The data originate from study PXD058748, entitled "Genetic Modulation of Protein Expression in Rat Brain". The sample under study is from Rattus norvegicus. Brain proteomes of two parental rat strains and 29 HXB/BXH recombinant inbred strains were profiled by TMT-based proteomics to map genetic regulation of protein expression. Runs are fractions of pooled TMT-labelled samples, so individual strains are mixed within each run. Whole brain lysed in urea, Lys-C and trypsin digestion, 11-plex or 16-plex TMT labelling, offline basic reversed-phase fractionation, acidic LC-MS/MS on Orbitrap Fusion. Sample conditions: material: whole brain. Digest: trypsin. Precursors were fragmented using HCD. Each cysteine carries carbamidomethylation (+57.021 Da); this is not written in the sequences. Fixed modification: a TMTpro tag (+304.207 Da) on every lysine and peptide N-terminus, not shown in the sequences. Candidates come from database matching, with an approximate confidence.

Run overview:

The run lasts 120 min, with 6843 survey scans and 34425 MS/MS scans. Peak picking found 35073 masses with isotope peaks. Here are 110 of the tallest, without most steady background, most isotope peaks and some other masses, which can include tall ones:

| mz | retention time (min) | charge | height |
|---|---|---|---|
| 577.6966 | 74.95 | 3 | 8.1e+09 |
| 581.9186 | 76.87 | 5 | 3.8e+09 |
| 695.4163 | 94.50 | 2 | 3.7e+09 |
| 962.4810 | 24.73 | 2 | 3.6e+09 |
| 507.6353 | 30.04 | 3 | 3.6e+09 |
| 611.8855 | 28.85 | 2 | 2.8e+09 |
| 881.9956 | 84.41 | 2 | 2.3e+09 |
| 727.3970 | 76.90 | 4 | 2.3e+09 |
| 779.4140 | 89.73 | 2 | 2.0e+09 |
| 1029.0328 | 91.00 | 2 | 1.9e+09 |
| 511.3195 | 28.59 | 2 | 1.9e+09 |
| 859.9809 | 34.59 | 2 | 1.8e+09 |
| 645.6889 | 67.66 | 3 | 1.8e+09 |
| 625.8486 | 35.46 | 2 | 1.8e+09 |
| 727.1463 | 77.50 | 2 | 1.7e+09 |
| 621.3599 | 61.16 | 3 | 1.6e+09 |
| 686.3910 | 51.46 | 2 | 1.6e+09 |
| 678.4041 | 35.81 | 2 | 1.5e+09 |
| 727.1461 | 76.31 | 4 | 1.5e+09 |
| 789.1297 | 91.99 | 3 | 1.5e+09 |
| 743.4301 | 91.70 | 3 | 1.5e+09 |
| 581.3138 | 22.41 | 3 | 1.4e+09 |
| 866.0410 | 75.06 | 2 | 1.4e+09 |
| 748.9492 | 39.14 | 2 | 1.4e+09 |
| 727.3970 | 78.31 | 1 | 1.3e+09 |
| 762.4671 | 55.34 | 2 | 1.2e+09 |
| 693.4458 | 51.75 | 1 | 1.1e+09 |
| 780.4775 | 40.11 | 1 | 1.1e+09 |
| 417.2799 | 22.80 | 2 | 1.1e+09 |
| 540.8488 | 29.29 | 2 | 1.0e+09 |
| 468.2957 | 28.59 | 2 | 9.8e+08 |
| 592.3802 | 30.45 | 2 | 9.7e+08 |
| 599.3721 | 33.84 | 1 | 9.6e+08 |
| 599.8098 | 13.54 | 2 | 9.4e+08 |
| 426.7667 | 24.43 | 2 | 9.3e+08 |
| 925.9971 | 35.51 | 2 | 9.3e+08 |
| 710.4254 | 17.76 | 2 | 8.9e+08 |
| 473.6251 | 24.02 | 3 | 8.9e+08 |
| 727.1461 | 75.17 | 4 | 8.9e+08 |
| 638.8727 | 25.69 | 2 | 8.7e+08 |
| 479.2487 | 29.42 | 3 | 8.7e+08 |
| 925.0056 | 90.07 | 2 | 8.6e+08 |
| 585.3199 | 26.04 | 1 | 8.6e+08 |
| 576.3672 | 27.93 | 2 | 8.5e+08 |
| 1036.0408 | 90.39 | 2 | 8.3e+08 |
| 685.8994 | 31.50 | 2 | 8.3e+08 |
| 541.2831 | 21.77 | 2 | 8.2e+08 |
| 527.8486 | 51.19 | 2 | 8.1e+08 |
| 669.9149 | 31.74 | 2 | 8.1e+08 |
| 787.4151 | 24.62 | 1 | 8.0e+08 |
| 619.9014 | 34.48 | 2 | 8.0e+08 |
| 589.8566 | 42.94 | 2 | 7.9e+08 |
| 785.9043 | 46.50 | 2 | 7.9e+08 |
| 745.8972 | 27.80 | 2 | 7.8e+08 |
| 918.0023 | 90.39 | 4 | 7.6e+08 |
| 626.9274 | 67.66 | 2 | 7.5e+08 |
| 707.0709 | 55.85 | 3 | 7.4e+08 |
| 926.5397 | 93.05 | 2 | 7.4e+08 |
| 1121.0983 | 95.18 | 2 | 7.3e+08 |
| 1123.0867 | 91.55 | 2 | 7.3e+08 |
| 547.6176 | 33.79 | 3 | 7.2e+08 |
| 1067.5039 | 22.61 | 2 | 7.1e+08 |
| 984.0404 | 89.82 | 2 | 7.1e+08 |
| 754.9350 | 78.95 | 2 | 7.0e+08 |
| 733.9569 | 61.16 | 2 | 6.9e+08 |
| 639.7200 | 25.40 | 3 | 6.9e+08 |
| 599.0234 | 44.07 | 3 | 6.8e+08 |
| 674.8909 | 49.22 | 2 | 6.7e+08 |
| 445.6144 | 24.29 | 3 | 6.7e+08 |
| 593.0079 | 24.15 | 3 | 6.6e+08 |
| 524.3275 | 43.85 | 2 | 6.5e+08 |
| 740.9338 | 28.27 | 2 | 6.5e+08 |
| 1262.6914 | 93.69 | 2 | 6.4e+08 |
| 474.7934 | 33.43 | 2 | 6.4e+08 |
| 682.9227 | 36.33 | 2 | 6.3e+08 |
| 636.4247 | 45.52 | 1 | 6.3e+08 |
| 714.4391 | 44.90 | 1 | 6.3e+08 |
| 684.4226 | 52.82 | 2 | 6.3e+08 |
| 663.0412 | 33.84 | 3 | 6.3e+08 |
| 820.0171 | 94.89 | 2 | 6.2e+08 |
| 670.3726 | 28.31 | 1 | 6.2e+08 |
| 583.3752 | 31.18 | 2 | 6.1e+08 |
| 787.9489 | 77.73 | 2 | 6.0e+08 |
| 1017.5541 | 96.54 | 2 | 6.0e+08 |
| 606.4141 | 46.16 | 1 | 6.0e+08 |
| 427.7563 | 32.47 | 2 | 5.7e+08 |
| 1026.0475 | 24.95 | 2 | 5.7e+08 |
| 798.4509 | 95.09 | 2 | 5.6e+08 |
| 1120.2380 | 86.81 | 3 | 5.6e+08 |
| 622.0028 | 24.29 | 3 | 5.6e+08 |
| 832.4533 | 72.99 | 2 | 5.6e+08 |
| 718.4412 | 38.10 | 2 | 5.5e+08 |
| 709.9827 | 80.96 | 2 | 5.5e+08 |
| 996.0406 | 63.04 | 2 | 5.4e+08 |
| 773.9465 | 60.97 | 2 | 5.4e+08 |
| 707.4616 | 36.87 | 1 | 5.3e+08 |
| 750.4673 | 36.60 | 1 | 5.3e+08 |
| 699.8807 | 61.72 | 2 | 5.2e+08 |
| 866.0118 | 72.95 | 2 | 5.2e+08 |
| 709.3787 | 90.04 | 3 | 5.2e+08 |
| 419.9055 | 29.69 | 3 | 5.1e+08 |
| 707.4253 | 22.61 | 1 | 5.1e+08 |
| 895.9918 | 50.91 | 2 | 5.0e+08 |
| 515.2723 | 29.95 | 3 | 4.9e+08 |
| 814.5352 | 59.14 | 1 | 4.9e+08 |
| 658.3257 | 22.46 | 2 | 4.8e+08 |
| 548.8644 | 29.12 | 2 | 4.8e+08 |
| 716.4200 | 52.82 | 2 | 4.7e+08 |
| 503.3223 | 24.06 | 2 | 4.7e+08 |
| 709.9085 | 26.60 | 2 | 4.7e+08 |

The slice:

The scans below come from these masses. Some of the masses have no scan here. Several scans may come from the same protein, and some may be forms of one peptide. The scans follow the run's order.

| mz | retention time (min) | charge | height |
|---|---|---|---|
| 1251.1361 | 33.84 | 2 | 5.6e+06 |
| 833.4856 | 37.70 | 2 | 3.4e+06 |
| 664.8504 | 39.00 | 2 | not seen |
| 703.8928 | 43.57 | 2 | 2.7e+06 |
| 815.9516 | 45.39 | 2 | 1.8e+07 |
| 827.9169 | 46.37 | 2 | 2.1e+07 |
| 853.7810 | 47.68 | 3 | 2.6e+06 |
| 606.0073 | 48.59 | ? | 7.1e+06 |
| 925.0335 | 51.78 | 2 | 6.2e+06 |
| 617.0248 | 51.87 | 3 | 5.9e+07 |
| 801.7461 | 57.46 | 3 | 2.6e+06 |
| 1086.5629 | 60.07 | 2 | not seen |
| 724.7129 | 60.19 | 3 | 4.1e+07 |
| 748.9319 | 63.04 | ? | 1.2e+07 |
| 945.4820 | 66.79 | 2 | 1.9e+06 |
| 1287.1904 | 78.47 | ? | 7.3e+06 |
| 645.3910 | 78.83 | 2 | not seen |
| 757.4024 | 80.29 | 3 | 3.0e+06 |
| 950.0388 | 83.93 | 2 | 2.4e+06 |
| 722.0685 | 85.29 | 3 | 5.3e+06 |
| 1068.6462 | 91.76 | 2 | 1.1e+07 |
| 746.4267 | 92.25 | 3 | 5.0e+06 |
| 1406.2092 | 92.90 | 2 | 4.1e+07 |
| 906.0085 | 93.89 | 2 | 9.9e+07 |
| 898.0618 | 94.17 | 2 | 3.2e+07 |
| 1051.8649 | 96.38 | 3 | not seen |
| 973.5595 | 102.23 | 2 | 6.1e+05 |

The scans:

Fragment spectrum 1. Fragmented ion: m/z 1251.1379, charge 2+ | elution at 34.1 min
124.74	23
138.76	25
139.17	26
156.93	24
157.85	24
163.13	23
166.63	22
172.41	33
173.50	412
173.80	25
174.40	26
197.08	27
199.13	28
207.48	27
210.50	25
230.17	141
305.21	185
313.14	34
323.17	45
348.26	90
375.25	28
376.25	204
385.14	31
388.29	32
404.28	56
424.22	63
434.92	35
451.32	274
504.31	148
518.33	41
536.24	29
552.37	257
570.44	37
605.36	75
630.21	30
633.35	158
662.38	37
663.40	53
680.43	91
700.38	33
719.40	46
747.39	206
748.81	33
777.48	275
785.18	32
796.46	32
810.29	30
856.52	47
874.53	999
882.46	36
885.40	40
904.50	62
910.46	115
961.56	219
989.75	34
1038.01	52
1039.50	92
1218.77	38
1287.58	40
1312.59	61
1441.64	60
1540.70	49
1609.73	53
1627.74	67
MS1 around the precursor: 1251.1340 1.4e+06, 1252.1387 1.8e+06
Hits:
- AQENYEGSEEVSPPQTK (0.99)
From: ubiquitinyl hydrolase 1 (Usp9x, A0A0G2K2C7)
Marked peaks: 874.53 y5, 777.48 y4, 451.32 y1, 552.37 y2, 961.56 y6, 747.39 b4, 376.25 b1, 305.21 whole tag, 633.35 b3, 504.31 b2, 910.46 b5, 1039.50 b6, 680.43 y3, 348.26 a1, 605.36 a3, 1627.74 b12, 424.22 internal PPQT, 1312.59 b9, 1441.64 b10, 1609.73 b12-18, 663.40 y3-17, 1540.70 b11, 856.52 y5-18, 719.40 a4, 323.17 internal PPQ, 882.46 a5

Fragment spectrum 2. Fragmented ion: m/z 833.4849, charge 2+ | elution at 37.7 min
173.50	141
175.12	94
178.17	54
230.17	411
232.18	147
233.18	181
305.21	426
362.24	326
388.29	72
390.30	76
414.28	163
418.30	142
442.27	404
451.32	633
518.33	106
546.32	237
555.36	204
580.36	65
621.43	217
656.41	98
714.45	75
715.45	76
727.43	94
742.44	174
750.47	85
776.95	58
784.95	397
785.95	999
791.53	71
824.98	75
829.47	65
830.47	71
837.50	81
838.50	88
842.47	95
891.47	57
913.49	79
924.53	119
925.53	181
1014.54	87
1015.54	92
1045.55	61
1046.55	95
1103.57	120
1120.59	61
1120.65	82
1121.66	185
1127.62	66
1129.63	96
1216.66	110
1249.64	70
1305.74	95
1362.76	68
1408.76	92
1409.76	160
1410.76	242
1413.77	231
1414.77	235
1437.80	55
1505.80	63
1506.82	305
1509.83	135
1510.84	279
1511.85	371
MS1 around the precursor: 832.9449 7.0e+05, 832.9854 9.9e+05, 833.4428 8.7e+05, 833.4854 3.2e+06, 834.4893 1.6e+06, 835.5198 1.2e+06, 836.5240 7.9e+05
Hits:
- GPSPVSSEGIK (0.99)
From: Solute carrier family 12 member 5 (Slc12a5, Q63633)
Marked peaks: 451.32 y1, 305.21 whole tag, 362.24 b1, 546.32 b3, 621.43 y3, 742.44 b5, 924.53 y6, 518.33 a3, 750.47 y4, 1120.65 y8, 837.50 y5, 714.45 a5, 824.98 parent-17(2+), 829.47 b6, 1045.55 b8

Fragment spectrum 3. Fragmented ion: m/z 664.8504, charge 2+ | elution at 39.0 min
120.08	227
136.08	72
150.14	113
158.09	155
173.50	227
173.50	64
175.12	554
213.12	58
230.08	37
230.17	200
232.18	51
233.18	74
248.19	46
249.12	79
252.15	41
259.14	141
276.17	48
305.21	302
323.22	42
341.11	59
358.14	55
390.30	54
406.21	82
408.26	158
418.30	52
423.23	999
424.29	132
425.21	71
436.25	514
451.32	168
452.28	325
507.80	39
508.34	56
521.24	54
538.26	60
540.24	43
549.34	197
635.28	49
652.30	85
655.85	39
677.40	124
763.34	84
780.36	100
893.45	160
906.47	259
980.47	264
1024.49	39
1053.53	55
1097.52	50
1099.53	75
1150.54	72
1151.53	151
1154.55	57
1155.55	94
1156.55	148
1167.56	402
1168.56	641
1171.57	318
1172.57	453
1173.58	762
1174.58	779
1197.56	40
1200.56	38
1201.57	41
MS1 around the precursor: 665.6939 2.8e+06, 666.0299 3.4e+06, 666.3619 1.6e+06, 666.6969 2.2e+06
Hits:
- MIQGGDFTR (0.99)
From: Peptidyl-prolyl cis-trans isomerase B (Ppib, P24368)
Marked peaks: 423.23 y3, 175.12 y1, 436.25 b1, 305.21 whole tag, 906.47 b6, 120.08 immonium F, 549.34 b2, 893.45 y8, 408.26 a1, 158.09 y1-17, 259.14 y2-17, 677.40 b3, 780.36 y7, 652.30 y6, 763.34 y7-17, 406.21 y3-17, 538.26 y4, 358.14 internal QGGD, 1053.53 b7, 521.24 y4-17, 635.28 y6-17, 276.17 y2, 655.85 parent-18(2+), 230.08 internal GGD

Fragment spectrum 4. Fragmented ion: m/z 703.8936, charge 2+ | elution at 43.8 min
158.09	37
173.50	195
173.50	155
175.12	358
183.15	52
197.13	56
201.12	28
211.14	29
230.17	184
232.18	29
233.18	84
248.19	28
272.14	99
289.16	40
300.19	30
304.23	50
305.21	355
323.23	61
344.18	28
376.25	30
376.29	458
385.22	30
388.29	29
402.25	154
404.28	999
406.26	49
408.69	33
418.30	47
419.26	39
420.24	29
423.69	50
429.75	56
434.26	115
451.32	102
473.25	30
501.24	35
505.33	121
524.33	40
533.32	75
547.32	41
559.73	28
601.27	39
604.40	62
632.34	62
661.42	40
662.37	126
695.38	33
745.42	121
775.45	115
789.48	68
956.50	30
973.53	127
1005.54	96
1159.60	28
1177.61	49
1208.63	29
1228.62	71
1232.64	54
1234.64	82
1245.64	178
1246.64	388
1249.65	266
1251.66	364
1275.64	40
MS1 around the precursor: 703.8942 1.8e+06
Hits:
- EVELTEINR (0.99)
From: 1-phosphatidylinositol 4,5-bisphosphate phosphodiesterase beta-3 (Plcb3, Q99JE6)
Marked peaks: 175.12 y1, 305.21 whole tag, 402.25 y3, 973.53 y8, 662.37 b3, 745.42 y6, 505.33 a2, 775.45 b4, 434.26 b1, 272.14 y2-17, 1005.54 b6, 533.32 b2, 632.34 y5, 406.26 a1, 289.16 y2, 158.09 y1-17, 695.38 parent-17(2+), 385.22 y3-17, 956.50 y8-17, 344.18 internal ELT

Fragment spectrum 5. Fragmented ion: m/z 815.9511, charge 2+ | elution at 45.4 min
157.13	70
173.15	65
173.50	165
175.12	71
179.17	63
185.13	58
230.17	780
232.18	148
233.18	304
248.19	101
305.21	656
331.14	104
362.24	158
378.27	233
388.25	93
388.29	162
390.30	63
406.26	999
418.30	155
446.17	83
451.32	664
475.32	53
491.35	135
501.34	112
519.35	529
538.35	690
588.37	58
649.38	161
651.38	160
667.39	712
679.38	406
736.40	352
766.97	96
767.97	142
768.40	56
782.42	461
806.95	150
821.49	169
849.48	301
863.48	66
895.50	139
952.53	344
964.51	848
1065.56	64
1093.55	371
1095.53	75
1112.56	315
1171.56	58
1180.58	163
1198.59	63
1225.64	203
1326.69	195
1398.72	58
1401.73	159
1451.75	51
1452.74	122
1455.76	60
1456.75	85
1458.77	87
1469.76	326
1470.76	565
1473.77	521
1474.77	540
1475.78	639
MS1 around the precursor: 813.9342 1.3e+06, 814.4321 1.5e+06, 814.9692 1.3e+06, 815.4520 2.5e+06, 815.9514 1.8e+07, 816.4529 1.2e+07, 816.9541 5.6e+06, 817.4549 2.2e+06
Hits:
- TLCGLDESK (0.99)
From: Lon protease homolog, mitochondrial (Lonp1, Q924S5)
Marked peaks: 406.26 b1, 964.51 b6, 667.39 y3, 538.35 y2, 451.32 y1, 305.21 whole tag, 519.35 b2, 782.42 y4, 679.38 b3, 1093.55 b7, 736.40 b4, 952.53 y6, 1112.56 y7, 849.48 b5, 378.27 a1, 1225.64 y8, 821.49 a5, 1180.58 b8, 649.38 y3-18, 651.38 a3, 806.95 parent-18(2+), 895.50 y5, 491.35 a2, 501.34 b2-18, 331.14 internal LCG, 446.17 internal CGLD, 1095.53 y7-17, 1065.56 a7

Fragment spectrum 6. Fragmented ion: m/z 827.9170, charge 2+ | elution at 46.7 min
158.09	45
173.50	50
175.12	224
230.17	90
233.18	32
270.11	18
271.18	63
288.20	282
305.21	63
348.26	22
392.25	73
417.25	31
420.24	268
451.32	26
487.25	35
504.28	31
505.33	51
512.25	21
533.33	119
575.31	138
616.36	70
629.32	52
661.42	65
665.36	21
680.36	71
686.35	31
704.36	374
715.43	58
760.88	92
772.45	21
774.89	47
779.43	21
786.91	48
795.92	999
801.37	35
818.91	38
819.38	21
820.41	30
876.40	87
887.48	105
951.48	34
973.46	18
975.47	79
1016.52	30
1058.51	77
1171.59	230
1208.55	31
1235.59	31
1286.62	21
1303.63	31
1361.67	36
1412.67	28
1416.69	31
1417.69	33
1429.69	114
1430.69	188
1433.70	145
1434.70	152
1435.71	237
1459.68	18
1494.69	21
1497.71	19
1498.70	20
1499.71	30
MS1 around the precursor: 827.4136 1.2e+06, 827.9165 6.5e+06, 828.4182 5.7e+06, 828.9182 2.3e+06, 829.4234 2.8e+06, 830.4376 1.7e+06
Hits:
- DLM(ox)VGDEASELR (0.99)
From: Actin-related protein 2 (Actr2, Q5M7U6)
Marked peaks: 795.92 parent-64(2+), 704.36 y6, 288.20 y2, 420.24 b1, 1171.59 y11-64, 175.12 y1, 575.31 y5, 533.33 b2, 887.48 b6-64, 876.40 y8, 975.47 y9, 1058.51 y10-64, 392.25 a1, 680.36 b3, 616.36 b3-64, 305.21 whole tag, 271.18 y2-17, 715.43 b4-64, 505.33 a2, 158.09 y1-17, 818.91 parent-18(2+), 487.25 y4-17, 801.37 y7-18, 951.48 b6, 504.28 y4, 1303.63 b10-64, 686.35 y6-18, 417.25 y3, 1235.59 y11, 1016.52 b7-64, 772.45 b5-64, 779.43 b4, 819.38 y7

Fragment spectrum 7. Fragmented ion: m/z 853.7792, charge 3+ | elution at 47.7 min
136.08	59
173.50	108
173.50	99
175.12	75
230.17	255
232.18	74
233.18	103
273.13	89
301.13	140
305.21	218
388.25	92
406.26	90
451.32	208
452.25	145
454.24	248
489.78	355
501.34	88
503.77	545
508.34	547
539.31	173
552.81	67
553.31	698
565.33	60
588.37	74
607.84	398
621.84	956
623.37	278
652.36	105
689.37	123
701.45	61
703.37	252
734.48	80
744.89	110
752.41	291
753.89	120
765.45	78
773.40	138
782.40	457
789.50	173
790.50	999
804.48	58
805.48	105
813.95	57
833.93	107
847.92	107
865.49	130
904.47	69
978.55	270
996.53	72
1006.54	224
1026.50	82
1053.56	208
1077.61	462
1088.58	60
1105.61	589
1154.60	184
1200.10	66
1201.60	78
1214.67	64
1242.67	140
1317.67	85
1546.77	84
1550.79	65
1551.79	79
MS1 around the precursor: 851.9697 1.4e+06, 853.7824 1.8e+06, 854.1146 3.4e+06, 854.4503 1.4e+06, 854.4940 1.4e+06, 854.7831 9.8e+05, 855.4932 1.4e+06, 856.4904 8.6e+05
Hits:
- RGQTCVVHYTGMLEDGK (0.99)
From: Peptidyl-prolyl cis-trans isomerase FKBP1A (Fkbp1a, Q62658)
Marked peaks: 621.84 b8(2+), 553.31 b7(2+), 1105.61 b7, 508.34 y2, 503.77 b6(2+), 1077.61 a7, 782.40 b11(2+), 752.41 y4, 623.37 y3, 978.55 a6, 703.37 b9(2+), 454.24 b5(2+), 1006.54 b6, 305.21 whole tag, 451.32 y1, 1053.56 y7, 1154.60 y8, 301.13 internal HY, 1242.67 b8, 773.40 b11-18(2+), 865.49 y5, 753.89 b10(2+), 744.89 b10-18(2+), 847.92 b12(2+), 273.13 internal HY-28, 1317.67 y9, 1546.77 b11-17, 1026.50 b15(2+), 996.53 y6, 904.47 b13(2+), 1214.67 a8, 1088.58 b7-17, 136.08 immonium Y

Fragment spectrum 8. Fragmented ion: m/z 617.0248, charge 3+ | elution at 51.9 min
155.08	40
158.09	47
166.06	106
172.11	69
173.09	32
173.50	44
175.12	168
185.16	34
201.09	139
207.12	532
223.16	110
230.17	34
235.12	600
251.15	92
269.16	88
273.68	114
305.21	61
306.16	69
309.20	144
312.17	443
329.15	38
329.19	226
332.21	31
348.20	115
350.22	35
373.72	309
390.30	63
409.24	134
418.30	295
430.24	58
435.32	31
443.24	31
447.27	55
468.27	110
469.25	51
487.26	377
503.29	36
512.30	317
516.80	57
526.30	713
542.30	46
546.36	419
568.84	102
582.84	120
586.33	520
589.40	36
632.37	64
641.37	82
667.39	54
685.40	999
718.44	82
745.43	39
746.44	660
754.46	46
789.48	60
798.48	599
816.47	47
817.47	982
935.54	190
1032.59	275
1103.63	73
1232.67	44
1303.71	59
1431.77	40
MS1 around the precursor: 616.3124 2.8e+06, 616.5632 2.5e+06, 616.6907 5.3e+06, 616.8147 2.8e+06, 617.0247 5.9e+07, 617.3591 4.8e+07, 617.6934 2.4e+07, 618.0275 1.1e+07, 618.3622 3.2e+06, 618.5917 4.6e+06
Hits:
- LQAEAPHIVVGTPGR (0.99)
From: Eukaryotic initiation factor 4A-II (Eif4a2, Q5RKI1)
Marked peaks: 685.40 y7, 817.47 b5, 526.30 b7(2+), 746.44 b4, 235.12 internal PH, 798.48 y8, 207.12 internal PH-28, 586.33 y6, 312.17 y3-17, 546.36 b2, 487.26 y5, 418.30 b1, 1032.59 y10, 329.19 y3, 935.54 y9, 175.12 y1, 201.09 internal AE, 582.84 b8(2+), 348.20 internal PHI, 468.27 y9(2+), 223.16 internal HI-28, 251.15 internal HI, 718.44 a4, 1103.63 y11, 306.16 internal APH, 632.37 b9(2+), 390.30 a1, 305.21 whole tag, 789.48 a5, 1303.71 y13, 430.24 y4, 516.80 y10(2+), 447.27 internal PHIV, 667.39 y7-18, 469.25 y5-18, 158.09 y1-17, 1232.67 y12, 155.08 internal PG, 1431.77 y14, 329.15 internal QAE, 589.40 a3, 350.22 internal HIV, 173.09 internal AE-28

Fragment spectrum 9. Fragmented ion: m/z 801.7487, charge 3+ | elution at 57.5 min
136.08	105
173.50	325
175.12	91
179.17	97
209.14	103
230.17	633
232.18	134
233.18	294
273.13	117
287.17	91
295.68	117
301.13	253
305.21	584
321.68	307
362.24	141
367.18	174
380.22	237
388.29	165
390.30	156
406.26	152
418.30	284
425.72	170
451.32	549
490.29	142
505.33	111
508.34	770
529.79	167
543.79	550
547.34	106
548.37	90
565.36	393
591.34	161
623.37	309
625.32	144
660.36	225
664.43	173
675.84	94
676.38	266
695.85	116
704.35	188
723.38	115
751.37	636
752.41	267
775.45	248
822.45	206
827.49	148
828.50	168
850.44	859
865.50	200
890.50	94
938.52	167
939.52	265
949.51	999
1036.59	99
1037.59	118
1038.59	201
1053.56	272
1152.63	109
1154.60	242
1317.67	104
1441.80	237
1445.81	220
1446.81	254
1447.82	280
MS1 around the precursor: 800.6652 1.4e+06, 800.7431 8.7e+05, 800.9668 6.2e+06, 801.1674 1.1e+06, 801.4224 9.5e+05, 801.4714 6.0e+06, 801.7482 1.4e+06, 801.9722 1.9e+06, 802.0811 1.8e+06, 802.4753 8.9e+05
Against scan 7, the neutral mass is about 156.09 Da lighter. The peaks in common include scan 7's y1, y2, y3, y4, y5, y7, y8 and y9. Shifted by that mass, divided by the ion's charge: scan 7's b6 to 850.44 (b5 here), b7 to 949.51 (b6 here), b8(2+) to 543.79 (b7(2+) here), b9(2+) to 625.32 (b8(2+) here), b10(2+) to 675.84 (b9(2+) here).
Hits:
- GQTCVVHYTGMLEDGK (0.99)
From: Peptidyl-prolyl cis-trans isomerase FKBP1A (Fkbp1a, Q62658)
Marked peaks: 949.51 b6, 850.44 b5, 508.34 y2, 751.37 b4, 305.21 whole tag, 543.79 b7(2+), 451.32 y1, 623.37 y3, 1053.56 y7, 752.41 y4, 301.13 internal HY, 1154.60 y8, 822.45 a5, 865.50 y5, 704.35 b10(2+), 591.34 b3, 625.32 b8(2+), 490.29 b2, 362.24 b1, 273.13 internal HY-28, 723.38 a4, 136.08 immonium Y, 1317.67 y9, 675.84 b9(2+)

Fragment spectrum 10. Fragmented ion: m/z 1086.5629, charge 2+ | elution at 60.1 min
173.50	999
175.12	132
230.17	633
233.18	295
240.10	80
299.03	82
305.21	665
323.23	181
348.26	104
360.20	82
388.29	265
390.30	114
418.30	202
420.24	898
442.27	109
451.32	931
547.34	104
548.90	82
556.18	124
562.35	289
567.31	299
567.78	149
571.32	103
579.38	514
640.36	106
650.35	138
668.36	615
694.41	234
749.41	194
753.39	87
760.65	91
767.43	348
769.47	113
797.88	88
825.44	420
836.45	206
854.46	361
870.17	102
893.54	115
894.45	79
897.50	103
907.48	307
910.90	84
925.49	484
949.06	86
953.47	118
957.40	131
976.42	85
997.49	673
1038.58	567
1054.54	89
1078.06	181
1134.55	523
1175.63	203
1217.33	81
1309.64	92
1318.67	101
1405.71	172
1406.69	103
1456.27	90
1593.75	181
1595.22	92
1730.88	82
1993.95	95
Hits:
- DFTVSALHGDMDQK (0.99)
From: Eukaryotic initiation factor 4A-II (Eif4a2, Q5RKI1)
Marked peaks: 451.32 y1, 420.24 b1, 997.49 y6, 305.21 whole tag, 668.36 b3, 1038.58 b7, 1134.55 y7, 579.38 y2, 925.49 b6, 825.44 y4, 854.46 b5, 767.43 b4, 907.48 b6-18, 567.31 b2, 562.35 y2-17, 694.41 y3, 836.45 b5-18, 1175.63 b8, 749.41 b4-18, 1078.06 parent-17(2+), 1593.75 b12, 1405.71 y10, 567.78 y7(2+), 650.35 b3-18, 640.36 a3, 897.50 a6, 1318.67 y9

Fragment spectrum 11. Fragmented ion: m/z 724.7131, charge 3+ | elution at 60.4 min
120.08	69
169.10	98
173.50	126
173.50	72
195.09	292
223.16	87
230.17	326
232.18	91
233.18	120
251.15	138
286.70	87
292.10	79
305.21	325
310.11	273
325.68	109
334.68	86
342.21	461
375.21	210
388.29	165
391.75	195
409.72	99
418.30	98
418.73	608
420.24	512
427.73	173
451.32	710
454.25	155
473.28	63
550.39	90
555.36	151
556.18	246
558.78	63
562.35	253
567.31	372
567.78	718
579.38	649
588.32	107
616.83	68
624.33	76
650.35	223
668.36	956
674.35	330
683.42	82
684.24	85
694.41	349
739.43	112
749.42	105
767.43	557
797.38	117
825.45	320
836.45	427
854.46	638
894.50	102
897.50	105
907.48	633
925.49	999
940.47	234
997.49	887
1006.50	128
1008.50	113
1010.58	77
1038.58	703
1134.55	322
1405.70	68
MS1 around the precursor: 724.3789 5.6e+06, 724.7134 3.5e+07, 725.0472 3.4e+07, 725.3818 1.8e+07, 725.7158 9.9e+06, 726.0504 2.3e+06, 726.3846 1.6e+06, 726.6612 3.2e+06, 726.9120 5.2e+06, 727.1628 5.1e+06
The same neutral mass as scan 10, in a different charge state and at about the same time. The peaks in common include scan 10's y1, y2, y3, y4, y6, y7, y7(2+) and y10.
Hits:
- DFTVSALHGDMDQK (0.99)
From: Eukaryotic initiation factor 4A-II (Eif4a2, Q5RKI1)
Marked peaks: 925.49 b6, 668.36 b3, 997.49 y6, 567.78 y7(2+), 451.32 y1, 1038.58 b7, 579.38 y2, 854.46 b5, 907.48 b6-18, 767.43 b4, 420.24 b1, 836.45 b5-18, 567.31 b2, 694.41 y3, 674.35 b10(2+), 305.21 whole tag, 1134.55 y7, 825.45 y4, 195.09 internal HG, 310.11 internal HGD, 562.35 y2-17, 940.47 y5, 650.35 b3-18, 251.15 internal LH, 797.38 b12(2+), 739.43 a4, 588.32 b8(2+), 897.50 a6, 749.42 b4-18, 223.16 internal LH-28, 1010.58 a7, 120.08 immonium F, 616.83 b9(2+), 1405.70 y10, 558.78 y7-18(2+)

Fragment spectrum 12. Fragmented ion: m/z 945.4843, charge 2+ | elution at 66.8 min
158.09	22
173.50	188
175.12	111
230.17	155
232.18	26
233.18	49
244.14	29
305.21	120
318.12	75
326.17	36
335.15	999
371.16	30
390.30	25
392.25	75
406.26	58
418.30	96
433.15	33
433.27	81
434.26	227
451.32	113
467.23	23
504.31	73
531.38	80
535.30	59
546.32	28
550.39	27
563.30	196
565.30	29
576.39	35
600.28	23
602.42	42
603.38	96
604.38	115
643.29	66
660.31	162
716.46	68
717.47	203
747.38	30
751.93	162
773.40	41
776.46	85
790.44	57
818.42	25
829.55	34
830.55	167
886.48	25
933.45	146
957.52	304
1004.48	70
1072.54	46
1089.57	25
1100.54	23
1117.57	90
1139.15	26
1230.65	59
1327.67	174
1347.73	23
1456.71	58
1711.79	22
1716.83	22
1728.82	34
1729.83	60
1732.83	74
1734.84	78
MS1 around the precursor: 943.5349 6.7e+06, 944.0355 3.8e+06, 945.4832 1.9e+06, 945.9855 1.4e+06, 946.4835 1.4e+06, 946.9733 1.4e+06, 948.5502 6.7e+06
Hits:
- EEPSADALLPIDCR (0.99)
From: Complement component C9 (C9, Q62930)
Marked peaks: 335.15 y2, 957.52 y8, 434.26 b1, 563.30 b2, 1327.67 y12, 660.31 y5, 933.45 b6, 305.21 whole tag, 175.12 y1, 1117.57 b8, 318.12 y2-17, 1004.48 b7, 643.29 y5-17, 535.30 a2, 1230.65 b9, 406.26 a1, 1456.71 y13, 1072.54 y9, 773.40 y6, 326.17 internal PID, 433.15 y3-17, 747.38 b4, 371.16 internal PSAD, 886.48 y7, 1089.57 a8, 818.42 b5, 158.09 y1-17

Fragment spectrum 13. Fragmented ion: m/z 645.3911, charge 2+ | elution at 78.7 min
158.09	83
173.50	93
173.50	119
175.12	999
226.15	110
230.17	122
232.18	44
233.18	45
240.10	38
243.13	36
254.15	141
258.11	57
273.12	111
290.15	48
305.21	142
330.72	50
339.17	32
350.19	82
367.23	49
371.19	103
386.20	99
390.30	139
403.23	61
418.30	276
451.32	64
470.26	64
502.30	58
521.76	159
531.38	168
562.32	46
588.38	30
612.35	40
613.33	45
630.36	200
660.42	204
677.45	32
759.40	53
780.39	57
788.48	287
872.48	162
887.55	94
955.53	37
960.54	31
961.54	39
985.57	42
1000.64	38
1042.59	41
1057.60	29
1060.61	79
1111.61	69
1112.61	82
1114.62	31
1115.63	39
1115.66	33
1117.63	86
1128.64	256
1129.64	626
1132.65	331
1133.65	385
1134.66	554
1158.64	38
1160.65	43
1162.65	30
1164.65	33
Hits:
- IIEQVLDR (0.99)
From: Vacuolar protein sorting-associated protein 33B (Vps33b, Q63616)
Marked peaks: 175.12 y1, 788.48 b4, 418.30 b1, 660.42 b3, 630.36 y5, 531.38 b2, 872.48 y7, 305.21 whole tag, 390.30 a1, 273.12 y2-17, 371.19 internal IEQ, 386.20 y3-17, 887.55 b5, 158.09 y1-17, 470.26 internal IEQV, 403.23 y3, 502.30 y4, 258.11 internal EQ, 759.40 y6, 290.15 y2, 613.33 y5-17, 612.35 y5-18, 240.10 internal EQ-18, 1000.64 b6, 243.13 internal IE, 1115.66 b7

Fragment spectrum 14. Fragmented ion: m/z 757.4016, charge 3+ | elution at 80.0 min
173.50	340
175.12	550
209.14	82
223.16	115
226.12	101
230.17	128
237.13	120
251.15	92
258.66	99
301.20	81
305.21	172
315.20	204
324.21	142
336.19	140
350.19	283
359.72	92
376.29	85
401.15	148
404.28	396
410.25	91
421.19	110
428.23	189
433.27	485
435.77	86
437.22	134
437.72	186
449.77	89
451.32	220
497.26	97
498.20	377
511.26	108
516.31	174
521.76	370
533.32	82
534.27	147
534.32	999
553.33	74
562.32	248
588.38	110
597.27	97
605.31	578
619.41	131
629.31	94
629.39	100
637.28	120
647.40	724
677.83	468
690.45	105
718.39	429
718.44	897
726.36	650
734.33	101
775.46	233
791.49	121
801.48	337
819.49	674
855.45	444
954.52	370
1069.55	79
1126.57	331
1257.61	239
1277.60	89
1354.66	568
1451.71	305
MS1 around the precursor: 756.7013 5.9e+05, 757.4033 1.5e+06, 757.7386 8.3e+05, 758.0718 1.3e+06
Hits:
- QTLATPPMGDVHIAIMDR (0.99)
From: Regulating synaptic membrane exocytosis protein 3 (Rims3, Q9JIR3)
Marked peaks: 534.32 b2, 718.44 b4, 647.40 b3, 819.49 b5, 726.36 y13(2+), 605.31 y5, 1354.66 y12, 175.12 y1, 433.27 b1, 677.83 y12(2+), 855.45 y7, 718.39 y6, 498.20 internal PPMGD, 954.52 y8, 801.48 b5-18, 1126.57 y10, 1451.71 y13, 1257.61 y11, 428.23 y7(2+), 516.31 b2-18, 305.21 whole tag, 401.15 internal PMGD, 534.27 y4, 619.41 a3, 791.49 a5, 237.13 internal VH, 637.28 internal PMGDVH, 223.16 internal HI-28, 421.19 y3, 690.45 a4, 629.39 b3-18, 597.27 internal PPMGDV, 629.31 y11(2+), 251.15 internal HI, 209.14 internal VH-28, 1069.55 y9

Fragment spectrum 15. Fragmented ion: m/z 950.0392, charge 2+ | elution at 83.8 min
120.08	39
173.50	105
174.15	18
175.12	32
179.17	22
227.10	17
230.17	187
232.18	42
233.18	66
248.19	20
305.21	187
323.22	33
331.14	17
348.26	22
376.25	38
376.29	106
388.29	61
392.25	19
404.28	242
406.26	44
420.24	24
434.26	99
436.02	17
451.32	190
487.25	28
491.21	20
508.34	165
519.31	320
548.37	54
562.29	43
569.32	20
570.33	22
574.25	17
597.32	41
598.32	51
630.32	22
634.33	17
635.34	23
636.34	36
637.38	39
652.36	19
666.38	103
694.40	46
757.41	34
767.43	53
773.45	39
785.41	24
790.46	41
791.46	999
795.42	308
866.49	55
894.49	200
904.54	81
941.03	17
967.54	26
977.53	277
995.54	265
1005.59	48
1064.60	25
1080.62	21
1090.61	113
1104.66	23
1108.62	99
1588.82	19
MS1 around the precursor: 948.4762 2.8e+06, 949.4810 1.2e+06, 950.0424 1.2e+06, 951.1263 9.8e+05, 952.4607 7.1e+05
Hits:
- VDFEVTIPGEGK (0.99)
From: Protein argonaute-1 (Ago1, A0A8I5Y871)
Marked peaks: 791.46 y5, 519.31 b2, 795.42 b4, 977.53 b6-18, 995.54 b6, 404.28 b1, 894.49 b5, 451.32 y1, 305.21 whole tag, 508.34 y2, 1090.61 b7-18, 376.29 a1, 666.38 b3, 1108.62 b7, 904.54 y6, 866.49 a5, 767.43 a4, 1005.59 y7, 694.40 y4, 773.45 y5-18, 637.38 y3, 120.08 immonium F, 967.54 a6, 1104.66 y8, 1080.62 a7, 491.21 internal DFEV, 941.03 parent-18(2+)

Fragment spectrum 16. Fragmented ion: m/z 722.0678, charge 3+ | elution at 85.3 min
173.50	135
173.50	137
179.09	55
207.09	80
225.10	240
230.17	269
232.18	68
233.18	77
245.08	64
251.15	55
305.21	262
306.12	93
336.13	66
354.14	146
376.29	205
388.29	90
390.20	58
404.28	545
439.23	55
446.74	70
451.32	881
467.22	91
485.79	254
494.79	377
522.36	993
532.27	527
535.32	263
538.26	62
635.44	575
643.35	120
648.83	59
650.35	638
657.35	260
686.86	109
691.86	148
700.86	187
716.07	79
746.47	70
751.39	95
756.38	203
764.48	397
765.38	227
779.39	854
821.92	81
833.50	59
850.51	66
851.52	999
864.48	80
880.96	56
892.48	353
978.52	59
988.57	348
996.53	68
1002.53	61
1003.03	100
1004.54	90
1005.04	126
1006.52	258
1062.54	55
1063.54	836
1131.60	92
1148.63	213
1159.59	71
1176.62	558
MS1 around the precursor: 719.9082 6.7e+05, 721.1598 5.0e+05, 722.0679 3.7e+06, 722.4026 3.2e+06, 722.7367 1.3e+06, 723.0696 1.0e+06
Hits:
- VMDELNGLHSELAK (0.99)
From: DCC-interacting protein 13-beta (Appl2, B4F779)
Marked peaks: 851.52 y5, 522.36 y2, 451.32 y1, 779.39 b4, 1063.54 b7, 650.35 b3, 635.44 y3, 1176.62 b8, 404.28 b1, 764.48 y4, 494.79 y6(2+), 892.48 b5, 988.57 y6, 535.32 b2, 305.21 whole tag, 657.35 b9(2+), 1006.52 b6, 485.79 y6-18(2+), 225.10 internal HS, 765.38 b11(2+), 1148.63 a8, 376.29 a1, 756.38 b11-18(2+), 700.86 b10(2+), 691.86 b10-18(2+), 354.14 internal HSE, 751.39 a4, 467.22 internal LHSE, 821.92 b12(2+), 207.09 internal HS-18, 864.48 a5, 716.07 parent-18(3+), 1159.59 b8-17, 746.47 y4-18, 336.13 internal HSE-18, 245.08 internal DE, 648.83 b9-17(2+), 978.52 a6, 833.50 y5-18, 880.96 y13(2+), 251.15 internal LH

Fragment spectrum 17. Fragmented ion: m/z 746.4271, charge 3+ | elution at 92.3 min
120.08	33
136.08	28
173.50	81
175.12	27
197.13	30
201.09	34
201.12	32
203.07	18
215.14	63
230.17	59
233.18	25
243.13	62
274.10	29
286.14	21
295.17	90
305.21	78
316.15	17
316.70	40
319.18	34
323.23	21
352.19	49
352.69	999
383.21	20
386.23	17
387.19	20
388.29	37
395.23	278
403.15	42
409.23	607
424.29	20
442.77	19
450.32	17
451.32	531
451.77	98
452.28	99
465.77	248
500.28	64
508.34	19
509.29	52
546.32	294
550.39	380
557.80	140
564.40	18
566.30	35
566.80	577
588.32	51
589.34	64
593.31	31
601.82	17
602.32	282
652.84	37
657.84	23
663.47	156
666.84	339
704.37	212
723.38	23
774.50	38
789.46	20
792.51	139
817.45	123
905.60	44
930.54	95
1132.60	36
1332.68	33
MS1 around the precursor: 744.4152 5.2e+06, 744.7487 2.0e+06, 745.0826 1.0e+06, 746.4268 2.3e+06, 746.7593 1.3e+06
Hits:
- FHDIISDAEIEIVK (0.99)
From: Prolyl 4-hydroxylase subunit alpha-1 (P4ha1, P54001)
Marked peaks: 352.69 b3(2+), 409.23 b4(2+), 566.80 b7(2+), 451.32 y1, 550.39 y2, 666.84 b9(2+), 602.32 b8(2+), 465.77 b5(2+), 704.37 b3, 663.47 y3, 557.80 b7-18(2+), 792.51 y4, 817.45 b4, 452.28 b1, 930.54 b5, 295.17 b2(2+), 305.21 whole tag, 500.28 b6-18(2+), 589.34 b2, 215.14 internal EI-28, 243.13 internal EI, 509.29 b6(2+), 905.60 y5, 403.15 internal SDAE, 774.50 y4-18, 1132.60 b7, 201.09 internal AE, 120.08 immonium F, 1332.68 b9, 201.12 internal IS, 593.31 b8-18(2+), 274.10 internal SDA, 657.84 b9-18(2+), 723.38 b10(2+), 789.46 a4, 387.19 internal ISDA, 424.29 a1, 203.07 internal SD, 316.15 internal ISD

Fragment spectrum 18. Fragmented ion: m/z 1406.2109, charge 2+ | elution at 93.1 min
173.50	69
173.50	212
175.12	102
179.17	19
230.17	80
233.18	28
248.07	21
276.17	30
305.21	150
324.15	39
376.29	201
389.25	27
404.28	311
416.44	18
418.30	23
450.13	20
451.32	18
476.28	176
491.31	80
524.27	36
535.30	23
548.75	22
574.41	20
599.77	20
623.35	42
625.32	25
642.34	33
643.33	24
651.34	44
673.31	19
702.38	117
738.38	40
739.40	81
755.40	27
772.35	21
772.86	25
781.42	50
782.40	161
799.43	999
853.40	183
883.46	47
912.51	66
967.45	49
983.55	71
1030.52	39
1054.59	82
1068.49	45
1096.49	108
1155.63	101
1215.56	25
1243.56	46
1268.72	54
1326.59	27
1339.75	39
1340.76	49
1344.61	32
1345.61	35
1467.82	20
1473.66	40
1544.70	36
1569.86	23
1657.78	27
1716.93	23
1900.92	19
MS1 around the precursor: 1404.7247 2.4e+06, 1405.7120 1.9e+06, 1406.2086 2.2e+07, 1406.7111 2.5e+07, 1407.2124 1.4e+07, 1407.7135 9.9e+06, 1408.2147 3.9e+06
Hits:
- VSCSDNEFTQALTAAIPPESLTR (0.99)
From: MICOS complex subunit Mic60 (Immt, Q3KR86)
Marked peaks: 799.43 y7, 404.28 b1, 376.29 a1, 853.40 b5, 476.28 y4, 782.40 y7-17, 305.21 whole tag, 702.38 y6, 1096.49 b7, 175.12 y1, 1155.63 y11, 1054.59 y10, 491.31 b2, 983.55 y9, 912.51 y8, 1268.72 y12, 781.42 y7-18, 1340.76 y13+i, 967.45 b6, 1243.56 b8, 1068.49 a7, 651.34 b3, 623.35 a3, 738.38 b4, 324.15 internal PPE, 1339.75 y13, 524.27 internal PPESL, 1345.61 b9+i, 1344.61 b9, 276.17 y2, 1326.59 b9-18, 389.25 y3, 1215.56 a8, 625.32 internal PPESLT, 248.07 internal SC, 1467.82 y14, 450.13 internal SCSD

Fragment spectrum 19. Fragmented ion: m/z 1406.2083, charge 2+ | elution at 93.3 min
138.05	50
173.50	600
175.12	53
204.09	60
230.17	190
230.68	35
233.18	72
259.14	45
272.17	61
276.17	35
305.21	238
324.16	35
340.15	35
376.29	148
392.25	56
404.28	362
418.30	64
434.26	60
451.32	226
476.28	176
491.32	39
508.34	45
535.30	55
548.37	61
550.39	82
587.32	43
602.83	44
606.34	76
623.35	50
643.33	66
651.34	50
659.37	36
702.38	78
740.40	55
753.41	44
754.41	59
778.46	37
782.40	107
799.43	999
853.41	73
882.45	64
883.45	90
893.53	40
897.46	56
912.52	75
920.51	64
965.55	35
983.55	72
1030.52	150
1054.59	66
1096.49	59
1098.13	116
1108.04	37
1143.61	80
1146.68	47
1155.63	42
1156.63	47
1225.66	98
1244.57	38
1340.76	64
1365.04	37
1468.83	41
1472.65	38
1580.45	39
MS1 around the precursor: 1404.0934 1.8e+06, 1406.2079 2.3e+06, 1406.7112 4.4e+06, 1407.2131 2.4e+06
Same precursor as scan 18 and at about the same time. The peaks in common include scan 18's y2, y4, y6, y7, y8, y9, y10 and y11.
Hits:
- VSCSDNEFTQALTAAIPPESLTR (0.99)
From: MICOS complex subunit Mic60 (Immt, Q3KR86)
Marked peaks: 799.43 y7, 404.28 b1, 305.21 whole tag, 476.28 y4, 376.29 a1, 782.40 y7-17, 702.38 y6, 912.52 y8, 853.41 b5, 983.55 y9, 1054.59 y10, 1096.49 b7, 175.12 y1, 651.34 b3, 623.35 a3, 1156.63 y11+i, 259.14 y2-17, 587.32 y5-18, 1155.63 y11, 491.32 b2, 1472.65 b10, 965.55 y9-18, 324.16 internal PPE, 276.17 y2

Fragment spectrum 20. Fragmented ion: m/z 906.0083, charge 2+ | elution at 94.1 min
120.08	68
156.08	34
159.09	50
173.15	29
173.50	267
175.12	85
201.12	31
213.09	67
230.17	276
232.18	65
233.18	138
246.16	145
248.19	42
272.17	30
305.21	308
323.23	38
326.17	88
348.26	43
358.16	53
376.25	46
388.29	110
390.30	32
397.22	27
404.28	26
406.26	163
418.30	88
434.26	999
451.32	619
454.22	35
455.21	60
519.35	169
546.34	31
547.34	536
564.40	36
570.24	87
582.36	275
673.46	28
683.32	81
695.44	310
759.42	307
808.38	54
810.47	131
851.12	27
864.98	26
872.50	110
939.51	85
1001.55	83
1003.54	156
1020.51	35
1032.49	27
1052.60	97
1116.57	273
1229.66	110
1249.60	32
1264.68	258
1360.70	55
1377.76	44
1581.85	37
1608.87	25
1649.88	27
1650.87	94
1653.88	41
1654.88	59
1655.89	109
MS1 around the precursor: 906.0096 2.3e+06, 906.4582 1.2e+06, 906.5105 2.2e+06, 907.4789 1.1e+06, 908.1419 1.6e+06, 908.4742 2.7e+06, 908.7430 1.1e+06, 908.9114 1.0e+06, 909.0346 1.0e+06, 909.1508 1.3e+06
Hits:
- ELPDLEDLMK (0.99)
From: Glyoxalase domain-containing protein 4 (Glod4, Q5I0D1)
Marked peaks: 434.26 b1, 451.32 y1, 547.34 b2, 695.44 y3, 305.21 whole tag, 759.42 b4, 582.36 y2, 1116.57 b7, 1264.68 y8, 519.35 a2, 406.26 a1, 810.47 y4, 1229.66 b8, 872.50 b5, 1052.60 y6, 326.17 internal LPD, 570.24 internal PDLED, 939.51 y5, 1001.55 b6, 683.32 internal PDLEDL, 213.09 internal PD, 455.21 internal PDLE, 1360.70 b9, 358.16 internal DLE, 1377.76 y9

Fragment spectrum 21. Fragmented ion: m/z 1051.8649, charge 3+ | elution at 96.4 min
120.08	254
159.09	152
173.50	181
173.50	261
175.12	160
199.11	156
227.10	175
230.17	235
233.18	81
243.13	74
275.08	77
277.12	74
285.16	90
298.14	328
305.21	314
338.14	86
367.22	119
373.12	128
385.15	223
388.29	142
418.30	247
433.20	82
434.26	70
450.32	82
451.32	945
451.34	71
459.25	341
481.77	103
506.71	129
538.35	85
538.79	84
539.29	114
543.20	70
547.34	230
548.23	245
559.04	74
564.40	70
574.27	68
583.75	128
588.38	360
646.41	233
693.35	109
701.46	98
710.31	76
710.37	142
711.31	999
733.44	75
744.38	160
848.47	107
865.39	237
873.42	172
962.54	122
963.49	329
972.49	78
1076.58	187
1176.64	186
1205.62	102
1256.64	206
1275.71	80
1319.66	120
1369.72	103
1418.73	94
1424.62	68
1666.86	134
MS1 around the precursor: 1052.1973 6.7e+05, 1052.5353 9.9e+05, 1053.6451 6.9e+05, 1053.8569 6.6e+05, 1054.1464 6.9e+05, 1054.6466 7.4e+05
Hits:
- LEVSDDLENVCNWVVDTCLHK (0.99)
From: Protein phosphatase 1B (Ppm1b, P35815)
Marked peaks: 451.32 y1, 588.38 y2, 963.49 b6, 305.21 whole tag, 418.30 b1, 646.41 b3, 547.34 b2, 1076.58 b7, 1176.64 y7, 159.09 immonium W, 962.54 y5, 1319.66 b9, 848.47 b5, 481.77 y5(2+), 1205.62 b8, 701.46 y3, 1418.73 b10, 1275.71 y8, 733.44 b4

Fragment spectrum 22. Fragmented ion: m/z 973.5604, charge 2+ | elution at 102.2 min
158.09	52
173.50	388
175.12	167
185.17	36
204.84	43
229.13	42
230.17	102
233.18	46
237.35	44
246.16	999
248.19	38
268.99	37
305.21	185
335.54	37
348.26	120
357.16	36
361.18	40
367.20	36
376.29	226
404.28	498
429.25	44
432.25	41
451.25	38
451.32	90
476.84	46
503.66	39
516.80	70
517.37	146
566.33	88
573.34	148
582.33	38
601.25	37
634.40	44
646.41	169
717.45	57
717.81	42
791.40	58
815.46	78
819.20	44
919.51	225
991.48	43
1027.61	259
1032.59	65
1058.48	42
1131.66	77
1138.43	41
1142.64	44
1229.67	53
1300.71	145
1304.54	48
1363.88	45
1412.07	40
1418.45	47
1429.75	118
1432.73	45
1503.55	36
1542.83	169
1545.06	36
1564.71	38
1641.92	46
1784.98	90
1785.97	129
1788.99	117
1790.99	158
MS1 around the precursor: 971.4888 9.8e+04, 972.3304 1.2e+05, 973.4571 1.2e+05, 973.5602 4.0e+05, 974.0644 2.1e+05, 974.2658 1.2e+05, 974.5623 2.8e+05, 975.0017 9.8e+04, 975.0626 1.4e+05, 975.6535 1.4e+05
Hits:
- VIEASDIVLEVLDAR (0.99)
From: Guanine nucleotide-binding protein-like 3 (Gnl3, Q811S9)
Marked peaks: 246.16 y2, 404.28 b1, 1027.61 y9, 376.29 a1, 919.51 b6, 305.21 whole tag, 646.41 b3, 1542.83 y14, 175.12 y1, 573.34 y5, 517.37 b2, 1300.71 y12, 1429.75 y13, 815.46 y7, 1131.66 b8, 1032.59 b7, 717.45 b4, 1229.67 y11, 158.09 y1-17, 1142.64 y10, 229.13 y2-17, 361.18 y3

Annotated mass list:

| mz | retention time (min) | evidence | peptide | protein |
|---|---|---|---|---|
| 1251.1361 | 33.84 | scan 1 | AQENYEGSEEVSPPQTK | Usp9x |
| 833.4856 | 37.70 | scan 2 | GPSPVSSEGIK | Slc12a5 |
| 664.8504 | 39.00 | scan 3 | MIQGGDFTR | Ppib |
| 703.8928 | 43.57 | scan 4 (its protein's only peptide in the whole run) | EVELTEINR | Plcb3 (rests on one peptide) |
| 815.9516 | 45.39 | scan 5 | TLCGLDESK | Lonp1 |
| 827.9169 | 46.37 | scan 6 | DLM(ox)VGDEASELR | Actr2 |
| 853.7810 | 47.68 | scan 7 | RGQTCVVHYTGMLEDGK | Fkbp1a |
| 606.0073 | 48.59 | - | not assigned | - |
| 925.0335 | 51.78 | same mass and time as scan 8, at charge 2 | LQAEAPHIVVGTPGR | Eif4a2 |
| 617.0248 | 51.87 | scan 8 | LQAEAPHIVVGTPGR | Eif4a2 |
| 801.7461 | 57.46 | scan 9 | GQTCVVHYTGMLEDGK | Fkbp1a |
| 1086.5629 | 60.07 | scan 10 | DFTVSALHGDMDQK | Eif4a2 |
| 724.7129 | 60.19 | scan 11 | DFTVSALHGDMDQK | Eif4a2 |
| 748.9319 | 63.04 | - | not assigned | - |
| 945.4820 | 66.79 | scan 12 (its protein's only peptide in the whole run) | EEPSADALLPIDCR | C9 (rests on one peptide) |
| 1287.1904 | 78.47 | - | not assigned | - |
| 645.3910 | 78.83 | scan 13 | IIEQVLDR | Vps33b |
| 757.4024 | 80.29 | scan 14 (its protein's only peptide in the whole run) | QTLATPPMGDVHIAIMDR | Rims3 (rests on one peptide) |
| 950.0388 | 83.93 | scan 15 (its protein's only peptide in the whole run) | VDFEVTIPGEGK | Ago1 (rests on one peptide) |
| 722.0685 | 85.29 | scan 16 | VMDELNGLHSELAK | Appl2 |
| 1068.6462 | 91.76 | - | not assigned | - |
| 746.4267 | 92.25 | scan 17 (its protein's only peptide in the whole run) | FHDIISDAEIEIVK | P4ha1 (rests on one peptide) |
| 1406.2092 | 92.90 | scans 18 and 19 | VSCSDNEFTQALTAAIPPESLTR | Immt |
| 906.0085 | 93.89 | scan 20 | ELPDLEDLMK | Glod4 |
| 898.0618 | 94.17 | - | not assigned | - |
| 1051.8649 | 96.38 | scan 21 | LEVSDDLENVCNWVVDTCLHK | Ppm1b |
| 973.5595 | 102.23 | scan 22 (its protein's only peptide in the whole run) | VIEASDIVLEVLDAR | Gnl3 (rests on one peptide) |

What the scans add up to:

- Scans 7 and 9: 2 peptides of Peptidyl-prolyl cis-trans isomerase FKBP1A (Fkbp1a, Q62658). These scans cover residues 19-35 of its 108 residues.
- Scans 8, 10 and 11: 2 peptides of Eukaryotic initiation factor 4A-II (Eif4a2, Q5RKI1). These scans cover residues 148-162 and 297-310 of its 407 residues.